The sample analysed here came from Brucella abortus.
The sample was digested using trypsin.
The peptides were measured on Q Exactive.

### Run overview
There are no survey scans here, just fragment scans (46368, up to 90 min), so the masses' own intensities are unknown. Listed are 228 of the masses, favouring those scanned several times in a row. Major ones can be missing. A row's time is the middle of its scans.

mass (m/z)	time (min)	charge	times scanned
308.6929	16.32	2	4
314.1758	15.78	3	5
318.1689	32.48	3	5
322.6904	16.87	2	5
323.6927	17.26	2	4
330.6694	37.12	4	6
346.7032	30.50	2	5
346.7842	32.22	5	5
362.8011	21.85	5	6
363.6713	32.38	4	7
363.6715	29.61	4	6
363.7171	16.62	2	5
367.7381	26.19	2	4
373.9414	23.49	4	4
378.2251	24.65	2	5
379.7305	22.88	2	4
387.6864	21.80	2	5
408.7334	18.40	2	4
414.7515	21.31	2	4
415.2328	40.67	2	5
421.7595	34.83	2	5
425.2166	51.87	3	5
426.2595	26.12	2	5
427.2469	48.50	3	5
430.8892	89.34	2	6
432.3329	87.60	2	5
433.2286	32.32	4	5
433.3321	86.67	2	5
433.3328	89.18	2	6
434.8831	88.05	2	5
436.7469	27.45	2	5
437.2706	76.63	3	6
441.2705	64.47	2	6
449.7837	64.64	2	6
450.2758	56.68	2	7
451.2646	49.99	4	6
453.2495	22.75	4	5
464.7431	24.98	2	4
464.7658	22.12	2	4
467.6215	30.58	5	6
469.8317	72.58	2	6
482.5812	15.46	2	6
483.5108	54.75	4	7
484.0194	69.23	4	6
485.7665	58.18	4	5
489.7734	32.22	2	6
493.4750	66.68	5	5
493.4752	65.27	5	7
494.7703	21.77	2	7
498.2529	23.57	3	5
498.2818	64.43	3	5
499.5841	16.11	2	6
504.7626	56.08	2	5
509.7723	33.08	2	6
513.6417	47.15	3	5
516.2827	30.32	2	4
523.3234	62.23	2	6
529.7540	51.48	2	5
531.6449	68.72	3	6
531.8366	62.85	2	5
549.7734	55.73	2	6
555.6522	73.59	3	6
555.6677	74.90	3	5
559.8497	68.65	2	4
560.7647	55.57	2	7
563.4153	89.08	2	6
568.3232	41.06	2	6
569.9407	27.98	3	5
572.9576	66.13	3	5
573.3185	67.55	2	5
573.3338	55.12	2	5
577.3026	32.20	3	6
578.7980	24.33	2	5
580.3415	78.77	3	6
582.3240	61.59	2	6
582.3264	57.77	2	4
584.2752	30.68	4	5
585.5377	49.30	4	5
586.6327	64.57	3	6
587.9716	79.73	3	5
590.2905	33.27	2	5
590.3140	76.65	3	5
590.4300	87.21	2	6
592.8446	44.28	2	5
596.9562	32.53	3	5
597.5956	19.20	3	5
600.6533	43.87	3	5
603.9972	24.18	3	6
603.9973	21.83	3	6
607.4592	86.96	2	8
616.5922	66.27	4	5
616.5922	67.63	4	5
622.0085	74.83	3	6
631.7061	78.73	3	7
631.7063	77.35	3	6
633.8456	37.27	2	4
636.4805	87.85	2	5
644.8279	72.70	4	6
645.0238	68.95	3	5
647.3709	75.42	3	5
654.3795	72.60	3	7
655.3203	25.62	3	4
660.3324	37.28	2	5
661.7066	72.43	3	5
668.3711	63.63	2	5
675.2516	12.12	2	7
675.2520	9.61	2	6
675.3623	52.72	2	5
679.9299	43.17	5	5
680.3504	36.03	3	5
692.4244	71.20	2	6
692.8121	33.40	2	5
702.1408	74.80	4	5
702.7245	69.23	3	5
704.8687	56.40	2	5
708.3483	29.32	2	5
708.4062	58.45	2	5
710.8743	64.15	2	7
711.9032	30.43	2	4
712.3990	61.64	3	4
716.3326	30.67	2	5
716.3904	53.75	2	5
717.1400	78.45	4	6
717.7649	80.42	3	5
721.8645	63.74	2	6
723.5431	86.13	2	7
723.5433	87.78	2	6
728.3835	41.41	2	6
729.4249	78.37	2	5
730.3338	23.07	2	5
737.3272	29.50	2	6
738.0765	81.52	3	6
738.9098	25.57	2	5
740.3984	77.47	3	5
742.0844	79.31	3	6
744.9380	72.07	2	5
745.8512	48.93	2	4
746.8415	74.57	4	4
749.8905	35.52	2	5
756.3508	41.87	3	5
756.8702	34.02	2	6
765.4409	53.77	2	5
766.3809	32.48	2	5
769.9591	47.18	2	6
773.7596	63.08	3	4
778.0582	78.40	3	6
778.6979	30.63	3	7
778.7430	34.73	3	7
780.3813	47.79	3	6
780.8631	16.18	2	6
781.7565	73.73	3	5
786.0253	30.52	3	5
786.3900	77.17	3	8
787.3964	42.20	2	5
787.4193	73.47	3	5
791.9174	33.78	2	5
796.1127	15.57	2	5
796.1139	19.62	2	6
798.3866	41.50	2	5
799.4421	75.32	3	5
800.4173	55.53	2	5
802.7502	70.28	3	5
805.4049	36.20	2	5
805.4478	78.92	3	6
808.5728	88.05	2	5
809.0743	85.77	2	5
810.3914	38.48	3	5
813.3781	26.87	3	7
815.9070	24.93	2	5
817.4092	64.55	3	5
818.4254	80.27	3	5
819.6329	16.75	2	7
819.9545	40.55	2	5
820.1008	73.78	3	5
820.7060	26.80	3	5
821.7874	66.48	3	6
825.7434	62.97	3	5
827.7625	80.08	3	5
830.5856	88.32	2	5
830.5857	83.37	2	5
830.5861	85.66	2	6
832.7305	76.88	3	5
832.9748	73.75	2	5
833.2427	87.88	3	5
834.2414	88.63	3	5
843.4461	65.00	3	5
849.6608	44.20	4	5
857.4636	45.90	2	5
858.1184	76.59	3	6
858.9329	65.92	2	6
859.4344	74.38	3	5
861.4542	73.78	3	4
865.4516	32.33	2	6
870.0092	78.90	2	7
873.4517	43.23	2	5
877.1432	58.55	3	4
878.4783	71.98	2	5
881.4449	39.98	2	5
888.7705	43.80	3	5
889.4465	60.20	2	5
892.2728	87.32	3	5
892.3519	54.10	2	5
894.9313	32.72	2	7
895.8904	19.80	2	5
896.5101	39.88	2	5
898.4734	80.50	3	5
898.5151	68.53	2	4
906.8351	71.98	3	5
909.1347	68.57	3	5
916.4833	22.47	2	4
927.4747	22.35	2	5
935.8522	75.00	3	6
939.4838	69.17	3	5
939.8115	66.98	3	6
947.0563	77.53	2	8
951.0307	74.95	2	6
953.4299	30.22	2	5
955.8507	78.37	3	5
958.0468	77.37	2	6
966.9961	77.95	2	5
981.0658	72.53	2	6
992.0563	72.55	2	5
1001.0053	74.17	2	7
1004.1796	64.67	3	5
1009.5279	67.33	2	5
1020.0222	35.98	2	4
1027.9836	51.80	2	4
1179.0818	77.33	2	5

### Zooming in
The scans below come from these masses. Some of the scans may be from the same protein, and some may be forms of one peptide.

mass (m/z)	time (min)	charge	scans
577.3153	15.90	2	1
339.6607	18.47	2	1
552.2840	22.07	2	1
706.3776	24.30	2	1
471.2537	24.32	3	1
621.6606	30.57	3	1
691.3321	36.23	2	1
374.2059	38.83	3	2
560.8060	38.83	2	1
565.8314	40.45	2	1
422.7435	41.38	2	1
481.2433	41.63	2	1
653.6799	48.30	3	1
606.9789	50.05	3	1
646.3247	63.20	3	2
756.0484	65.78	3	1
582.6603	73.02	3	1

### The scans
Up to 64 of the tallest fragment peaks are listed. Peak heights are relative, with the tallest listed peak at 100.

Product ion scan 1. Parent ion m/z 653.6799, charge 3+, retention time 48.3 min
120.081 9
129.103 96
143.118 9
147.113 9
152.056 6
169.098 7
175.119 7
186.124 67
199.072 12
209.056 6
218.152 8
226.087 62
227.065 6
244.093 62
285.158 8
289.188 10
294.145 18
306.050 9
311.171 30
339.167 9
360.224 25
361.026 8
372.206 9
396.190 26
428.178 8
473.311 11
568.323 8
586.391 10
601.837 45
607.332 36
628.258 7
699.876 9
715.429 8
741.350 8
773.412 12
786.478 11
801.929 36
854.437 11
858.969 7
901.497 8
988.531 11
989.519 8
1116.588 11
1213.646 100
Candidate: ENIGFGKPGASDAEIIAAAK (prob. 99%)
What each peak is:
120.081 9 imm. F
129.103 96 y1-H2O
143.118 9 none
147.113 9 y1
152.056 6 none
169.098 7 none
175.119 7 none
186.124 67 int(GK)
199.072 12 none
209.056 6 none
218.152 8 y2
226.087 62 none
227.065 6 b2-NH3
244.093 62 b2
285.158 8 int(NIG)
289.188 10 y3
294.145 18 none
306.050 9 none
311.171 30 none
339.167 9 b3-H2O
360.224 25 y4
361.026 8 none
372.206 9 none
396.190 26 b4-H2O
428.178 8 int(PGASD)
473.311 11 y5
568.323 8 none
586.391 10 y6
601.837 45 none
607.332 36 y13++
628.258 7 none
699.876 9 y15++
715.429 8 y7
741.350 8 none
773.412 12 y16++
786.478 11 y8
801.929 36 y17++
854.437 11 none
858.969 7 none
901.497 8 y9
988.531 11 y10
989.519 8 none
1116.588 11 y12
1213.646 100 y13

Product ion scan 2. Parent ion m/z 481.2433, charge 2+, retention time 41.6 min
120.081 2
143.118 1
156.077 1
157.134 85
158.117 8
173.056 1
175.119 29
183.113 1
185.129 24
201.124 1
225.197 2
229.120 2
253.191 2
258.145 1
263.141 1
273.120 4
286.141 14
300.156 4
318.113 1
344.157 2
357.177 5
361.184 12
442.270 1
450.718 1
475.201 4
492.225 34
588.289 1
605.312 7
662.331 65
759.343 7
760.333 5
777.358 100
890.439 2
Candidate: ALDGLMADR (prob. 99%)
What each peak is:
120.081 2 none
143.118 1 none
156.077 1 none
157.134 85 a2
158.117 8 none
173.056 1 int(DG)
175.119 29 y1
183.113 1 none
185.129 24 b2
201.124 1 int(LD-CO)
225.197 2 none
229.120 2 int(LD)
253.191 2 none
258.145 1 none
263.141 1 none
273.120 4 y2-NH3
286.141 14 int(LDG)
300.156 4 b3
318.113 1 int(MAD)
344.157 2 y3-NH3
357.177 5 b4
361.184 12 y3
442.270 1 none
450.718 1 none
475.201 4 y4-NH3
492.225 34 y4
588.289 1 none
605.312 7 y5
662.331 65 y6
759.343 7 y7-H2O
760.333 5 y7-NH3
777.358 100 y7
890.439 2 y8

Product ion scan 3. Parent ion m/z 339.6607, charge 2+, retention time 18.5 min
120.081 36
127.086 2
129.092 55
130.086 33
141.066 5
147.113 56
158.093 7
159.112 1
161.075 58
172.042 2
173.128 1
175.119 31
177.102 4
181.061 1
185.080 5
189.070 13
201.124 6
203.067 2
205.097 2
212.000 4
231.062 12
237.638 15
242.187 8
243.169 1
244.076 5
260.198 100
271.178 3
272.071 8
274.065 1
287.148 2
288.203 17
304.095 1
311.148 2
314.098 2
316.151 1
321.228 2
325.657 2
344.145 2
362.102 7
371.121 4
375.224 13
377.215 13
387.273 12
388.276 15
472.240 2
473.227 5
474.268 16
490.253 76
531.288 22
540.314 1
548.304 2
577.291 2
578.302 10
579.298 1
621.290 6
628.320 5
Candidate: unassigned

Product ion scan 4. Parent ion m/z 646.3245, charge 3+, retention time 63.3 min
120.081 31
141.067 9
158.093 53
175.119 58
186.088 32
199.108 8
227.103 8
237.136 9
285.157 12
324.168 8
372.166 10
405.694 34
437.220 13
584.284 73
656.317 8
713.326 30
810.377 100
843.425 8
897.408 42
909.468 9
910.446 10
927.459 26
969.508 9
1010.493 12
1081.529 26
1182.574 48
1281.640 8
Candidate: NAVFSHVTALSPEFFDR (prob. 99%)
What each peak is:
120.081 31 imm. F
141.067 9 none
158.093 53 a2
175.119 58 y1
186.088 32 b2
199.108 8 int(PE-CO)
227.103 8 int(PE)
237.136 9 int(HV)
285.157 12 b3
324.168 8 int(SHV)
372.166 10 int(FSH)
405.694 34 y6++
437.220 13 y3
584.284 73 y4
656.317 8 b6
713.326 30 y5
810.377 100 y6
843.425 8 none
897.408 42 y7
909.468 9 b9-H2O
910.446 10 b9-NH3
927.459 26 b9
969.508 9 none
1010.493 12 y8
1081.529 26 y9
1182.574 48 y10
1281.640 8 y11

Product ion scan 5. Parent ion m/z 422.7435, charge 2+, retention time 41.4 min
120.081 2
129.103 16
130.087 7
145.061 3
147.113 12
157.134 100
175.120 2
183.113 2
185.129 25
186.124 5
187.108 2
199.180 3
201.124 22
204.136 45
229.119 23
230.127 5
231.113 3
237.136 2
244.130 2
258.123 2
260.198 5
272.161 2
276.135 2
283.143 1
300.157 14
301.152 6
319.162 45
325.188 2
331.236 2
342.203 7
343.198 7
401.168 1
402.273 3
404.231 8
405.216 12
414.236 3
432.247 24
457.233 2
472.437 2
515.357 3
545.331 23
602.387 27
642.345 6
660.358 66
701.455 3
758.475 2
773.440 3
Candidate: ALDLIDGK (prob. 99%)
What each peak is:
120.081 2 none
129.103 16 y1-H2O
130.087 7 y1-NH3
145.061 3 none
147.113 12 y1
157.134 100 a2
175.120 2 none
183.113 2 none
185.129 25 b2
186.124 5 y2-H2O
187.108 2 y2-NH3
199.180 3 none
201.124 22 int(LD-CO)
204.136 45 y2
229.119 23 int(LD)
230.127 5 none
231.113 3 none
237.136 2 none
244.130 2 none
258.123 2 none
260.198 5 none
272.161 2 a3
276.135 2 none
283.143 1 none
300.157 14 b3
301.152 6 y3-H2O
319.162 45 y3
325.188 2 none
331.236 2 none
342.203 7 int(LDL)
343.198 7 none
401.168 1 none
402.273 3 none
404.231 8 none
405.216 12 none
414.236 3 y4-H2O
432.247 24 y4
457.233 2 int(DLID)
472.437 2 none
515.357 3 none
545.331 23 y5
602.387 27 none
642.345 6 y6-H2O
660.358 66 y6
701.455 3 none
758.475 2 none
773.440 3 y7

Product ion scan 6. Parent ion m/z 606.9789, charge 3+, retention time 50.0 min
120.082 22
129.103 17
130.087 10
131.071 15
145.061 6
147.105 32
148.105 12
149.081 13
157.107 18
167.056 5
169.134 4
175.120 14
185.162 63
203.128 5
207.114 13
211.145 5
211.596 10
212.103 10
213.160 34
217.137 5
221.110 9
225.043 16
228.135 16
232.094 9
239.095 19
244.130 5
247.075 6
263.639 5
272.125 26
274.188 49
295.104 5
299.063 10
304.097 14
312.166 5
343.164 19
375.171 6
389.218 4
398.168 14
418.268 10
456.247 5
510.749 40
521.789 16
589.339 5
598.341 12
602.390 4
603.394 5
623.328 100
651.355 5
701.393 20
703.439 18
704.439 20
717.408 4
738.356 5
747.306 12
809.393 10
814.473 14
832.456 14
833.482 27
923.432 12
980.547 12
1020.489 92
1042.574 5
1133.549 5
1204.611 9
Candidate: VLMDGVALPNADPHDVR (prob. 99%)
What each peak is:
120.082 22 none
129.103 17 none
130.087 10 none
131.071 15 none
145.061 6 none
147.105 32 none
148.105 12 none
149.081 13 none
157.107 18 none
167.056 5 none
169.134 4 none
175.120 14 y1
185.162 63 none
203.128 5 none
207.114 13 none
211.145 5 int(LP)
211.596 10 none
212.103 10 int(PN)
213.160 34 b2
217.137 5 none
221.110 9 none
225.043 16 none
228.135 16 int(GVA)
232.094 9 none
239.095 19 none
244.130 5 none
247.075 6 int(MD)
263.639 5 y4++
272.125 26 int(DGV)
274.188 49 y2
295.104 5 none
299.063 10 none
304.097 14 int(MDG)
312.166 5 y5++
343.164 19 int(DGVA)
375.171 6 none
389.218 4 y3
398.168 14 int(PNAD)
418.268 10 none
456.247 5 none
510.749 40 y9++
521.789 16 none
589.339 5 none
598.341 12 none
602.390 4 none
603.394 5 none
623.328 100 y5
651.355 5 none
701.393 20 none
703.439 18 none
704.439 20 none
717.408 4 none
738.356 5 y6
747.306 12 none
809.393 10 y7
814.473 14 none
832.456 14 none
833.482 27 none
923.432 12 y8
980.547 12 none
1020.489 92 y9
1042.574 5 none
1133.549 5 none
1204.611 9 y11
Another precursor seems to contribute: SGSFETALGTIK/2 at m/z 605.82, with b2 145.061, b3 232.094, y4 418.268, y6 602.390, y7 703.439

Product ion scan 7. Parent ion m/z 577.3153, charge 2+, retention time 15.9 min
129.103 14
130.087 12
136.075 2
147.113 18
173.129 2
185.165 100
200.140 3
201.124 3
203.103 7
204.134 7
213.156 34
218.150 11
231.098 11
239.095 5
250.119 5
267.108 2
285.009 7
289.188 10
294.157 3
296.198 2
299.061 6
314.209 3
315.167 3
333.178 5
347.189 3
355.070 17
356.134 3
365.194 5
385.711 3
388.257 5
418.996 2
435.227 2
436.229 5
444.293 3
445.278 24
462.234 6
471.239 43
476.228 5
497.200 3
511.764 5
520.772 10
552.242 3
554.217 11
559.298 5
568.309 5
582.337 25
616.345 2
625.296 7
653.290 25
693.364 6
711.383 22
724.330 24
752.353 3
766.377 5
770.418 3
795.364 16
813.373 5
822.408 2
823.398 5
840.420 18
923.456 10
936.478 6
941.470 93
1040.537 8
Candidate: LVTEEHGVAAK (prob. 99%)
What each peak is:
129.103 14 y1-H2O
130.087 12 y1-NH3
136.075 2 none
147.113 18 y1
173.129 2 none
185.165 100 a2
200.140 3 y2-H2O
201.124 3 y2-NH3
203.103 7 int(TE-CO)
204.134 7 none
213.156 34 none
218.150 11 y2
231.098 11 int(TE)
239.095 5 none
250.119 5 none
267.108 2 int(EH)
285.009 7 none
289.188 10 y3
294.157 3 int(HGV)
296.198 2 b3-H2O
299.061 6 none
314.209 3 b3
315.167 3 none
333.178 5 none
347.189 3 y7-H2O++
355.070 17 none
356.134 3 none
365.194 5 int(HGVA)
385.711 3 none
388.257 5 y4
418.996 2 none
435.227 2 none
436.229 5 none
444.293 3 none
445.278 24 y5
462.234 6 y9-H2O++
471.239 43 y9++
476.228 5 none
497.200 3 int(TEEH)
511.764 5 y10-H2O++
520.772 10 y10++
552.242 3 none
554.217 11 none
559.298 5 none
568.309 5 parent-H2O++
582.337 25 y6
616.345 2 none
625.296 7 none
653.290 25 none
693.364 6 y7-H2O
711.383 22 y7
724.330 24 none
752.353 3 none
766.377 5 b7
770.418 3 none
795.364 16 none
813.373 5 none
822.408 2 y8-H2O
823.398 5 y8-NH3
840.420 18 y8
923.456 10 y9-H2O
936.478 6 b9
941.470 93 y9
1040.537 8 y10

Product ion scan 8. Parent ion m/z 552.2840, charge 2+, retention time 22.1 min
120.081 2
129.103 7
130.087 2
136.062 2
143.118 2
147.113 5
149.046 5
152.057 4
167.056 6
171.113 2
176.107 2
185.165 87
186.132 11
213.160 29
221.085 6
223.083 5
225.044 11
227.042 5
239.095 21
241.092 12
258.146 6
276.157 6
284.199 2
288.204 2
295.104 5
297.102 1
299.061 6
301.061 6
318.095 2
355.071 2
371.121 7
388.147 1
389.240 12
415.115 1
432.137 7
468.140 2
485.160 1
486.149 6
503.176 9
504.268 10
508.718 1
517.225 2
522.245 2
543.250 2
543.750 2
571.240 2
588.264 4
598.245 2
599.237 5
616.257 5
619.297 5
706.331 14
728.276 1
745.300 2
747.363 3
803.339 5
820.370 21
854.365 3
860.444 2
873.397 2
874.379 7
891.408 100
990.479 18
Candidate: IVANSDDIEK (prob. 99%)
What each peak is:
120.081 2 none
129.103 7 y1-H2O
130.087 2 y1-NH3
136.062 2 none
143.118 2 int(VA-CO)
147.113 5 y1
149.046 5 none
152.057 4 none
167.056 6 none
171.113 2 int(VA)
176.107 2 none
185.165 87 a2
186.132 11 none
213.160 29 b2
221.085 6 none
223.083 5 none
225.044 11 none
227.042 5 none
239.095 21 none
241.092 12 none
258.146 6 y2-H2O
276.157 6 y2
284.199 2 b3
288.204 2 none
295.104 5 none
297.102 1 none
299.061 6 none
301.061 6 none
318.095 2 int(SDD)
355.071 2 none
371.121 7 none
388.147 1 int(ANSD)
389.240 12 y3
415.115 1 none
432.137 7 int(NSDD)
468.140 2 none
485.160 1 none
486.149 6 none
503.176 9 none
504.268 10 y4
508.718 1 none
517.225 2 none
522.245 2 none
543.250 2 none
543.750 2 none
571.240 2 none
588.264 4 none
598.245 2 none
599.237 5 none
616.257 5 none
619.297 5 y5
706.331 14 y6
728.276 1 none
745.300 2 none
747.363 3 none
803.339 5 y7-NH3
820.370 21 y7
854.365 3 none
860.444 2 none
873.397 2 y8-H2O
874.379 7 y8-NH3
891.408 100 y8
990.479 18 y9

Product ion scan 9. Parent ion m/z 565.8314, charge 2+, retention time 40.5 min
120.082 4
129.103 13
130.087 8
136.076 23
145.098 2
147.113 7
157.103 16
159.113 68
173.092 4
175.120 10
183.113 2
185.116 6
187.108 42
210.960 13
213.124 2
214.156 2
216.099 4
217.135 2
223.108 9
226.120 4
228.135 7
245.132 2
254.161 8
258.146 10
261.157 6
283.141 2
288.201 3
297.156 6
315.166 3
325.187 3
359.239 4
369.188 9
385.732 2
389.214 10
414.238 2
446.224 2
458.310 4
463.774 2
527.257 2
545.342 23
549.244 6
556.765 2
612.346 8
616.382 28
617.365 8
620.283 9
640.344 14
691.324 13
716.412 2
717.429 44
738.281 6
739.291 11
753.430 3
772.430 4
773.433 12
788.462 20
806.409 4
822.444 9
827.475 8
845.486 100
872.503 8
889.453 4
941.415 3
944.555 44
Candidate: SVVGATASVALR (prob. 99%)
What each peak is:
120.082 4 none
129.103 13 none
130.087 8 none
136.076 23 none
145.098 2 int(AT-CO)
147.113 7 none
157.103 16 none
159.113 68 a2
173.092 4 int(AT)
175.120 10 y1
183.113 2 none
185.116 6 none
187.108 42 b2
210.960 13 none
213.124 2 none
214.156 2 none
216.099 4 none
217.135 2 none
223.108 9 none
226.120 4 none
228.135 7 int(VGA)
245.132 2 none
254.161 8 none
258.146 10 int(ASV)
261.157 6 none
283.141 2 none
288.201 3 y2
297.156 6 none
315.166 3 none
325.187 3 b4-H2O
359.239 4 y3
369.188 9 none
385.732 2 y8-H2O++
389.214 10 none
414.238 2 b5
446.224 2 none
458.310 4 y4
463.774 2 y10-H2O++
527.257 2 none
545.342 23 y5
549.244 6 none
556.765 2 none
612.346 8 none
616.382 28 y6
617.365 8 none
620.283 9 none
640.344 14 none
691.324 13 none
716.412 2 none
717.429 44 y7
738.281 6 none
739.291 11 none
753.430 3 none
772.430 4 b9
773.433 12 none
788.462 20 y8
806.409 4 none
822.444 9 none
827.475 8 y9-H2O
845.486 100 y9
872.503 8 none
889.453 4 none
941.415 3 none
944.555 44 y10

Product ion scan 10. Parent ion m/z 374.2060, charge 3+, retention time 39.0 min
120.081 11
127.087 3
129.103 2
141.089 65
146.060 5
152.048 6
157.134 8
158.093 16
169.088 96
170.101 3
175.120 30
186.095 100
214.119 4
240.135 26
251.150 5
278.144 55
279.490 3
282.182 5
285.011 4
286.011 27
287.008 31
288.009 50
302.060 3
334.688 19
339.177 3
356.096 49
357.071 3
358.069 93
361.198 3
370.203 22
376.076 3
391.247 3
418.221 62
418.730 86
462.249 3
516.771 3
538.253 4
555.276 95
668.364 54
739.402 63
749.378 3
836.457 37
Candidate: ANVPALHGWR (prob. 99%)
What each peak is:
120.081 11 none
127.087 3 none
129.103 2 none
141.089 65 none
146.060 5 none
152.048 6 none
157.134 8 none
158.093 16 a2
169.088 96 none
170.101 3 none
175.120 30 y1
186.095 100 none
214.119 4 int(NV)
240.135 26 none
251.150 5 int(LH)
278.144 55 y4++
279.490 3 y7+++
282.182 5 int(PAL)
285.011 4 none
286.011 27 none
287.008 31 none
288.009 50 none
302.060 3 none
334.688 19 y5++
339.177 3 none
356.096 49 none
357.071 3 none
358.069 93 none
361.198 3 y2
370.203 22 y6++
376.076 3 none
391.247 3 none
418.221 62 y3
418.730 86 y7++
462.249 3 none
516.771 3 y9-NH3++
538.253 4 y4-NH3
555.276 95 y4
668.364 54 y5
739.402 63 y6
749.378 3 none
836.457 37 y7

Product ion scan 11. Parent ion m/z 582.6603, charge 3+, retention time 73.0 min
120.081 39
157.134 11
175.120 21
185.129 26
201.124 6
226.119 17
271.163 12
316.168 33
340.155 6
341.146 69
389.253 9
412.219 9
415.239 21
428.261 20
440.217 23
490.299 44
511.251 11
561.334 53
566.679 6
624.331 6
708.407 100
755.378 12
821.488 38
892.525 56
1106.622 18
Candidate: IAMVPQDVAIFATTIR (prob. 99%)
What each peak is:
120.081 39 imm. F
157.134 11 a2
175.120 21 y1
185.129 26 b2
201.124 6 none
226.119 17 int(PQ)
271.163 12 none
316.168 33 b3
340.155 6 none
341.146 69 int(PQD)
389.253 9 y3
412.219 9 none
415.239 21 b4
428.261 20 none
440.217 23 int(VPQD)
490.299 44 y4
511.251 11 int(PQDVA)
561.334 53 y5
566.679 6 none
624.331 6 none
708.407 100 y6
755.378 12 b7
821.488 38 y7
892.525 56 y8
1106.622 18 y10

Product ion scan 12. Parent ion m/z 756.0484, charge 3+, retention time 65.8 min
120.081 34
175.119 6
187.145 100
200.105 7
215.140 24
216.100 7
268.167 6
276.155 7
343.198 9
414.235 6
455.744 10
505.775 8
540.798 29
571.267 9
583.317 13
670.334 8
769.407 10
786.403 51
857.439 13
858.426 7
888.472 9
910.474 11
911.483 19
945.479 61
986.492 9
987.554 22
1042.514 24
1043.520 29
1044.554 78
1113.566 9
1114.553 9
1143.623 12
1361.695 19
Candidate: TLQAFTNESMVVGSFAHAVEK (prob. 99%)
What each peak is:
120.081 34 imm. F
175.119 6 none
187.145 100 a2
200.105 7 int(QA)
215.140 24 b2
216.100 7 int(TN)
268.167 6 none
276.155 7 y2
343.198 9 b3
414.235 6 b4
455.744 10 none
505.775 8 none
540.798 29 none
571.267 9 none
583.317 13 y5
670.334 8 none
769.407 10 none
786.403 51 none
857.439 13 none
858.426 7 none
888.472 9 y8
910.474 11 none
911.483 19 none
945.479 61 y9
986.492 9 none
987.554 22 none
1042.514 24 none
1043.520 29 none
1044.554 78 y10
1113.566 9 none
1114.553 9 none
1143.623 12 y11
1361.695 19 y13

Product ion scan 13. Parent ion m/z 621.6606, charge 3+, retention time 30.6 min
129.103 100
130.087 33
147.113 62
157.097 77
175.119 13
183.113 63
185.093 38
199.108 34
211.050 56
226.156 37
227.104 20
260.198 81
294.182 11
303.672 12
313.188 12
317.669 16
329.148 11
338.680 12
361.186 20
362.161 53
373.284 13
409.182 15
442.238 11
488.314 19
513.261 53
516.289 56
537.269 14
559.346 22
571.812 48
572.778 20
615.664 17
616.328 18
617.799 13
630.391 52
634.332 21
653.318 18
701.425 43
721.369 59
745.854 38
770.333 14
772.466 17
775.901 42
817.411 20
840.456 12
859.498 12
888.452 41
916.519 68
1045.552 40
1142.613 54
Candidate: SPKPSHSPEGSAAAADILK (prob. 99%)
What each peak is:
129.103 100 y1-H2O
130.087 33 y1-NH3
147.113 62 y1
157.097 77 b3++
175.119 13 none
183.113 63 none
185.093 38 b2
199.108 34 int(PE-CO)
211.050 56 none
226.156 37 int(PK)
227.104 20 int(PE)
260.198 81 y2
294.182 11 none
303.672 12 none
313.188 12 b3
317.669 16 b6++
329.148 11 int(AAAD)
338.680 12 none
361.186 20 b7++
362.161 53 none
373.284 13 y3
409.182 15 none
442.238 11 none
488.314 19 y4
513.261 53 none
516.289 56 none
537.269 14 none
559.346 22 y5
571.812 48 y12++
572.778 20 b12-H2O++
615.664 17 parent-H2O+++
616.328 18 b6-H2O
617.799 13 none
630.391 52 y6
634.332 21 b6
653.318 18 none
701.425 43 y7
721.369 59 b7
745.854 38 b16++
770.333 14 none
772.466 17 y8
775.901 42 y16++
817.411 20 none
840.456 12 none
859.498 12 y9
888.452 41 none
916.519 68 y10
1045.552 40 y11
1142.613 54 y12

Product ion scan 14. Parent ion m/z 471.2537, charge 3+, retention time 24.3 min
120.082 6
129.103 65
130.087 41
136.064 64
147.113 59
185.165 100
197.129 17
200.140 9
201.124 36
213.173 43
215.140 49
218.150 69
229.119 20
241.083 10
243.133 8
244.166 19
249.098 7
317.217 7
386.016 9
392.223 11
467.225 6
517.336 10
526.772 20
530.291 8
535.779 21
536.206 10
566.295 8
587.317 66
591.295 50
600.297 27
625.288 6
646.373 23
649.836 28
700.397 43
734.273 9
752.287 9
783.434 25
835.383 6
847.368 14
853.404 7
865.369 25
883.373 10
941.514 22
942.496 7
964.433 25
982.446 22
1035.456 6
Candidate: IVEEGTHESLVAK (prob. 99%)
What each peak is:
120.082 6 none
129.103 65 y1-H2O
130.087 41 y1-NH3
136.064 64 none
147.113 59 y1
185.165 100 a2
197.129 17 none
200.140 9 y2-H2O
201.124 36 y2-NH3
213.173 43 none
215.140 49 none
218.150 69 y2
229.119 20 int(VE)
241.083 10 none
243.133 8 none
244.166 19 none
249.098 7 none
317.217 7 y3
386.016 9 none
392.223 11 y7++
467.225 6 int(HESL)
517.336 10 y5
526.772 20 y10-H2O++
530.291 8 none
535.779 21 y10++
536.206 10 none
566.295 8 none
587.317 66 none
591.295 50 y11-H2O++
600.297 27 y11++
625.288 6 none
646.373 23 y6
649.836 28 y12++
700.397 43 none
734.273 9 none
752.287 9 none
783.434 25 y7
835.383 6 none
847.368 14 none
853.404 7 none
865.369 25 none
883.373 10 none
941.514 22 y9
942.496 7 none
964.433 25 b9-H2O
982.446 22 b9
1035.456 6 none

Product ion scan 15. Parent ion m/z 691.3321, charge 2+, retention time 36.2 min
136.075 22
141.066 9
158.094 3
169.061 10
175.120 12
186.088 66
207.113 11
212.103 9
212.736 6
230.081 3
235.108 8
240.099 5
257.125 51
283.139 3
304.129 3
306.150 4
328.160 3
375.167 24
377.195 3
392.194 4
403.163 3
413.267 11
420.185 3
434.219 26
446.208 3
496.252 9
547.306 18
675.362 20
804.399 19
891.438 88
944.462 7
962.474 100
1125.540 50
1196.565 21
Candidate: ANAYASEQIGAMR (prob. 99%)
What each peak is:
136.075 22 imm. Y
141.066 9 none
158.094 3 a2
169.061 10 b2-NH3
175.120 12 y1
186.088 66 b2
207.113 11 int(AY-CO)
212.103 9 none
212.736 6 none
230.081 3 none
235.108 8 int(AY)
240.099 5 b3-NH3
257.125 51 b3
283.139 3 none
304.129 3 none
306.150 4 none
328.160 3 none
375.167 24 none
377.195 3 y3
392.194 4 a4
403.163 3 b4-NH3
413.267 11 none
420.185 3 b4
434.219 26 y4
446.208 3 none
496.252 9 none
547.306 18 y5
675.362 20 y6
804.399 19 y7
891.438 88 y8
944.462 7 y9-H2O
962.474 100 y9
1125.540 50 y10
1196.565 21 y11

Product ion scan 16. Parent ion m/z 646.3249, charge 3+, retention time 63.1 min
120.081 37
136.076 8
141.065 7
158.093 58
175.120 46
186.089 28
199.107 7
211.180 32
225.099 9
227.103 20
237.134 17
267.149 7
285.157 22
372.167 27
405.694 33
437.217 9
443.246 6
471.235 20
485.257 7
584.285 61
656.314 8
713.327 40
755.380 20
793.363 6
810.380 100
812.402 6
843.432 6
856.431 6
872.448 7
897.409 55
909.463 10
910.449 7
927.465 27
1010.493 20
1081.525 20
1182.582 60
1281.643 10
Same precursor as scan 4 and at about the same time. Shared peaks include scan 4's y5, y6, y6++, y7, y8, y9, y10 and y11.
Candidate: NAVFSHVTALSPEFFDR (prob. 99%)
What each peak is:
120.081 37 imm. F
136.076 8 none
141.065 7 none
158.093 58 a2
175.120 46 y1
186.089 28 b2
199.107 7 int(PE-CO)
211.180 32 none
225.099 9 int(SH)
227.103 20 int(PE)
237.134 17 int(HV)
267.149 7 b3-H2O
285.157 22 b3
372.167 27 int(FSH)
405.694 33 y6++
437.217 9 y3
443.246 6 none
471.235 20 int(VFSH)
485.257 7 none
584.285 61 y4
656.314 8 b6
713.327 40 y5
755.380 20 b7
793.363 6 y6-NH3
810.380 100 y6
812.402 6 none
843.432 6 none
856.431 6 b8
872.448 7 none
897.409 55 y7
909.463 10 b9-H2O
910.449 7 b9-NH3
927.465 27 b9
1010.493 20 y8
1081.525 20 y9
1182.582 60 y10
1281.643 10 y11

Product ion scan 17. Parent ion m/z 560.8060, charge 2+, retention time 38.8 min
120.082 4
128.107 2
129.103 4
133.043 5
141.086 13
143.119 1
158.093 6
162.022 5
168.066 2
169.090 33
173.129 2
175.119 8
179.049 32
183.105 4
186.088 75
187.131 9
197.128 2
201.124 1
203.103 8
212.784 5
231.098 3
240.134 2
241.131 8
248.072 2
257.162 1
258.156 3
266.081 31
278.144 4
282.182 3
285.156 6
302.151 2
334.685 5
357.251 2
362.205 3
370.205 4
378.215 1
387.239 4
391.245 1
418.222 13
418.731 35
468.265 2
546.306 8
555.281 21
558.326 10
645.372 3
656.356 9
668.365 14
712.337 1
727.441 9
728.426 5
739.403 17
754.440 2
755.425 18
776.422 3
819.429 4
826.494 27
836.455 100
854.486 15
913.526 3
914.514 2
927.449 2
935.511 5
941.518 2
The same neutral mass as scan 10, in a different charge state and at about the same time. Recurring here: scan 10's y3, y4, y5, y5++, y6, y6++, y7 and y7++.
Candidate: ANVPALHGWR (prob. 99%)
What each peak is:
120.082 4 none
128.107 2 none
129.103 4 none
133.043 5 none
141.086 13 none
143.119 1 none
158.093 6 a2
162.022 5 none
168.066 2 none
169.090 33 none
173.129 2 none
175.119 8 y1
179.049 32 none
183.105 4 none
186.088 75 b2
187.131 9 none
197.128 2 int(VP)
201.124 1 none
203.103 8 none
212.784 5 none
231.098 3 none
240.134 2 none
241.131 8 none
248.072 2 none
257.162 1 a3
258.156 3 none
266.081 31 none
278.144 4 none
282.182 3 int(PAL)
285.156 6 b3
302.151 2 none
334.685 5 y5++
357.251 2 none
362.205 3 none
370.205 4 y6++
378.215 1 none
387.239 4 none
391.245 1 none
418.222 13 y3
418.731 35 y7++
468.265 2 y8++
546.306 8 none
555.281 21 y4
558.326 10 none
645.372 3 none
656.356 9 none
668.365 14 y5
712.337 1 none
727.441 9 none
728.426 5 none
739.403 17 y6
754.440 2 none
755.425 18 none
776.422 3 none
819.429 4 y7-NH3
826.494 27 none
836.455 100 y7
854.486 15 none
913.526 3 none
914.514 2 none
927.449 2 none
935.511 5 none
941.518 2 none

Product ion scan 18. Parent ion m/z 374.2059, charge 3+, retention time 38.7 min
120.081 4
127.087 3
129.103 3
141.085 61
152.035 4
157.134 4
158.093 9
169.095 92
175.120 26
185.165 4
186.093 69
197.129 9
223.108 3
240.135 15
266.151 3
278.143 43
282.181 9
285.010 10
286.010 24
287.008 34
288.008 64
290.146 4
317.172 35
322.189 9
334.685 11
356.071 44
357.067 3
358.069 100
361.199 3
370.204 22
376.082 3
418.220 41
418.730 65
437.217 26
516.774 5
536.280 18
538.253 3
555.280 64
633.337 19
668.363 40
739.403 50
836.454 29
The same precursor as scan 10 and at about the same time. The peaks in common include scan 10's y4, y4++, y5, y5++, y6, y6++, y7 and y7++.
Candidate: ANVPALHGWR (prob. 99%)
What each peak is:
120.081 4 none
127.087 3 none
129.103 3 none
141.085 61 none
152.035 4 none
157.134 4 none
158.093 9 a2
169.095 92 none
175.120 26 y1
185.165 4 none
186.093 69 none
197.129 9 none
223.108 3 none
240.135 15 none
266.151 3 none
278.143 43 y4++
282.181 9 int(PAL)
285.010 10 none
286.010 24 none
287.008 34 none
288.008 64 none
290.146 4 none
317.172 35 none
322.189 9 int(ALH)
334.685 11 y5++
356.071 44 none
357.067 3 none
358.069 100 none
361.199 3 y2
370.204 22 y6++
376.082 3 none
418.220 41 y3
418.730 65 y7++
437.217 26 none
516.774 5 y9-NH3++
536.280 18 none
538.253 3 y4-NH3
555.280 64 y4
633.337 19 none
668.363 40 y5
739.403 50 y6
836.454 29 y7

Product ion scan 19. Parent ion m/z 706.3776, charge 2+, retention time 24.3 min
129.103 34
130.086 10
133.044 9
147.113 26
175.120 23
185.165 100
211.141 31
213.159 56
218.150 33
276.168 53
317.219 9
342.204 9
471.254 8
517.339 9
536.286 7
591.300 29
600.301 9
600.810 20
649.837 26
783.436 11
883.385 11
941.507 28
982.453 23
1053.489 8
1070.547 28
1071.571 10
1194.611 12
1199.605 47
The same neutral mass as scan 14, at another charge and at about the same time. The peaks in common include scan 14's y1, y2, y3, y5, y7, y9, y11++ and y12++.
Candidate: IVEEGTHESLVAK (prob. 99%)
What each peak is:
129.103 34 y1-H2O
130.086 10 y1-NH3
133.044 9 none
147.113 26 y1
175.120 23 none
185.165 100 a2
211.141 31 none
213.159 56 b2
218.150 33 y2
276.168 53 none
317.219 9 y3
342.204 9 b3
471.254 8 b4
517.339 9 y5
536.286 7 none
591.300 29 y11-H2O++
600.301 9 y11++
600.810 20 none
649.837 26 y12++
783.436 11 y7
883.385 11 none
941.507 28 y9
982.453 23 b9
1053.489 8 none
1070.547 28 y10
1071.571 10 none
1194.611 12 b11
1199.605 47 y11

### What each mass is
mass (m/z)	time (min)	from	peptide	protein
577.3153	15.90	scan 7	LVTEEHGVAAK	rnd
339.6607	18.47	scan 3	unknown	-
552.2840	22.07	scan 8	IVANSDDIEK	rnd
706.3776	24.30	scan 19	IVEEGTHESLVAK	ABC transporter, ATP binding/permease protein (Q57BG5)
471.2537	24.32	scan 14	IVEEGTHESLVAK	ABC transporter, ATP binding/permease protein (Q57BG5)
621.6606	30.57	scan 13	SPKPSHSPEGSAAAADILK	rnd
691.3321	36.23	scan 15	ANAYASEQIGAMR	ABC transporter, ATP binding/permease protein (Q57BG5)
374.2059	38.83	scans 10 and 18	ANVPALHGWR	rnd
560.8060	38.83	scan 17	ANVPALHGWR	rnd
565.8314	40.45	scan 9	SVVGATASVALR	ABC transporter, ATP binding/permease protein (Q57BG5)
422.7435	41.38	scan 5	ALDLIDGK	rnd
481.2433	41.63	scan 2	ALDGLMADR	ABC transporter, ATP binding/permease protein (Q57BG5)
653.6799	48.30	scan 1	ENIGFGKPGASDAEIIAAAK	ABC transporter, ATP binding/permease protein (Q57BG5)
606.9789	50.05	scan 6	VLMDGVALPNADPHDVR	ABC transporter, ATP binding/permease protein (Q57BG5)
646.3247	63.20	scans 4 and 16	NAVFSHVTALSPEFFDR	ABC transporter, ATP binding/permease protein (Q57BG5)
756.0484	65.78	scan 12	TLQAFTNESMVVGSFAHAVEK	ABC transporter, ATP binding/permease protein (Q57BG5)
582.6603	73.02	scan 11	IAMVPQDVAIFATTIR	ABC transporter, ATP binding/permease protein (Q57BG5)

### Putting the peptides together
- Scans 1, 2, 4, 6, 9, 11, 12, 14, 15, 16 and 19: 9 peptides of ABC transporter, ATP binding/permease protein (BruAb1_1700, Q57BG5). These scans cover residues 108-124, 143-154, 209-242, 410-426, 429-464, 531-539 and 565-577 of its 599 residues.
- Scans 5, 7, 8, 10, 13, 17 and 18: 5 peptides of Ribonuclease D (rnd, Q57DZ9). These scans cover residues 293-311, 316-336, 344-353 and 361-368 of its 385 residues.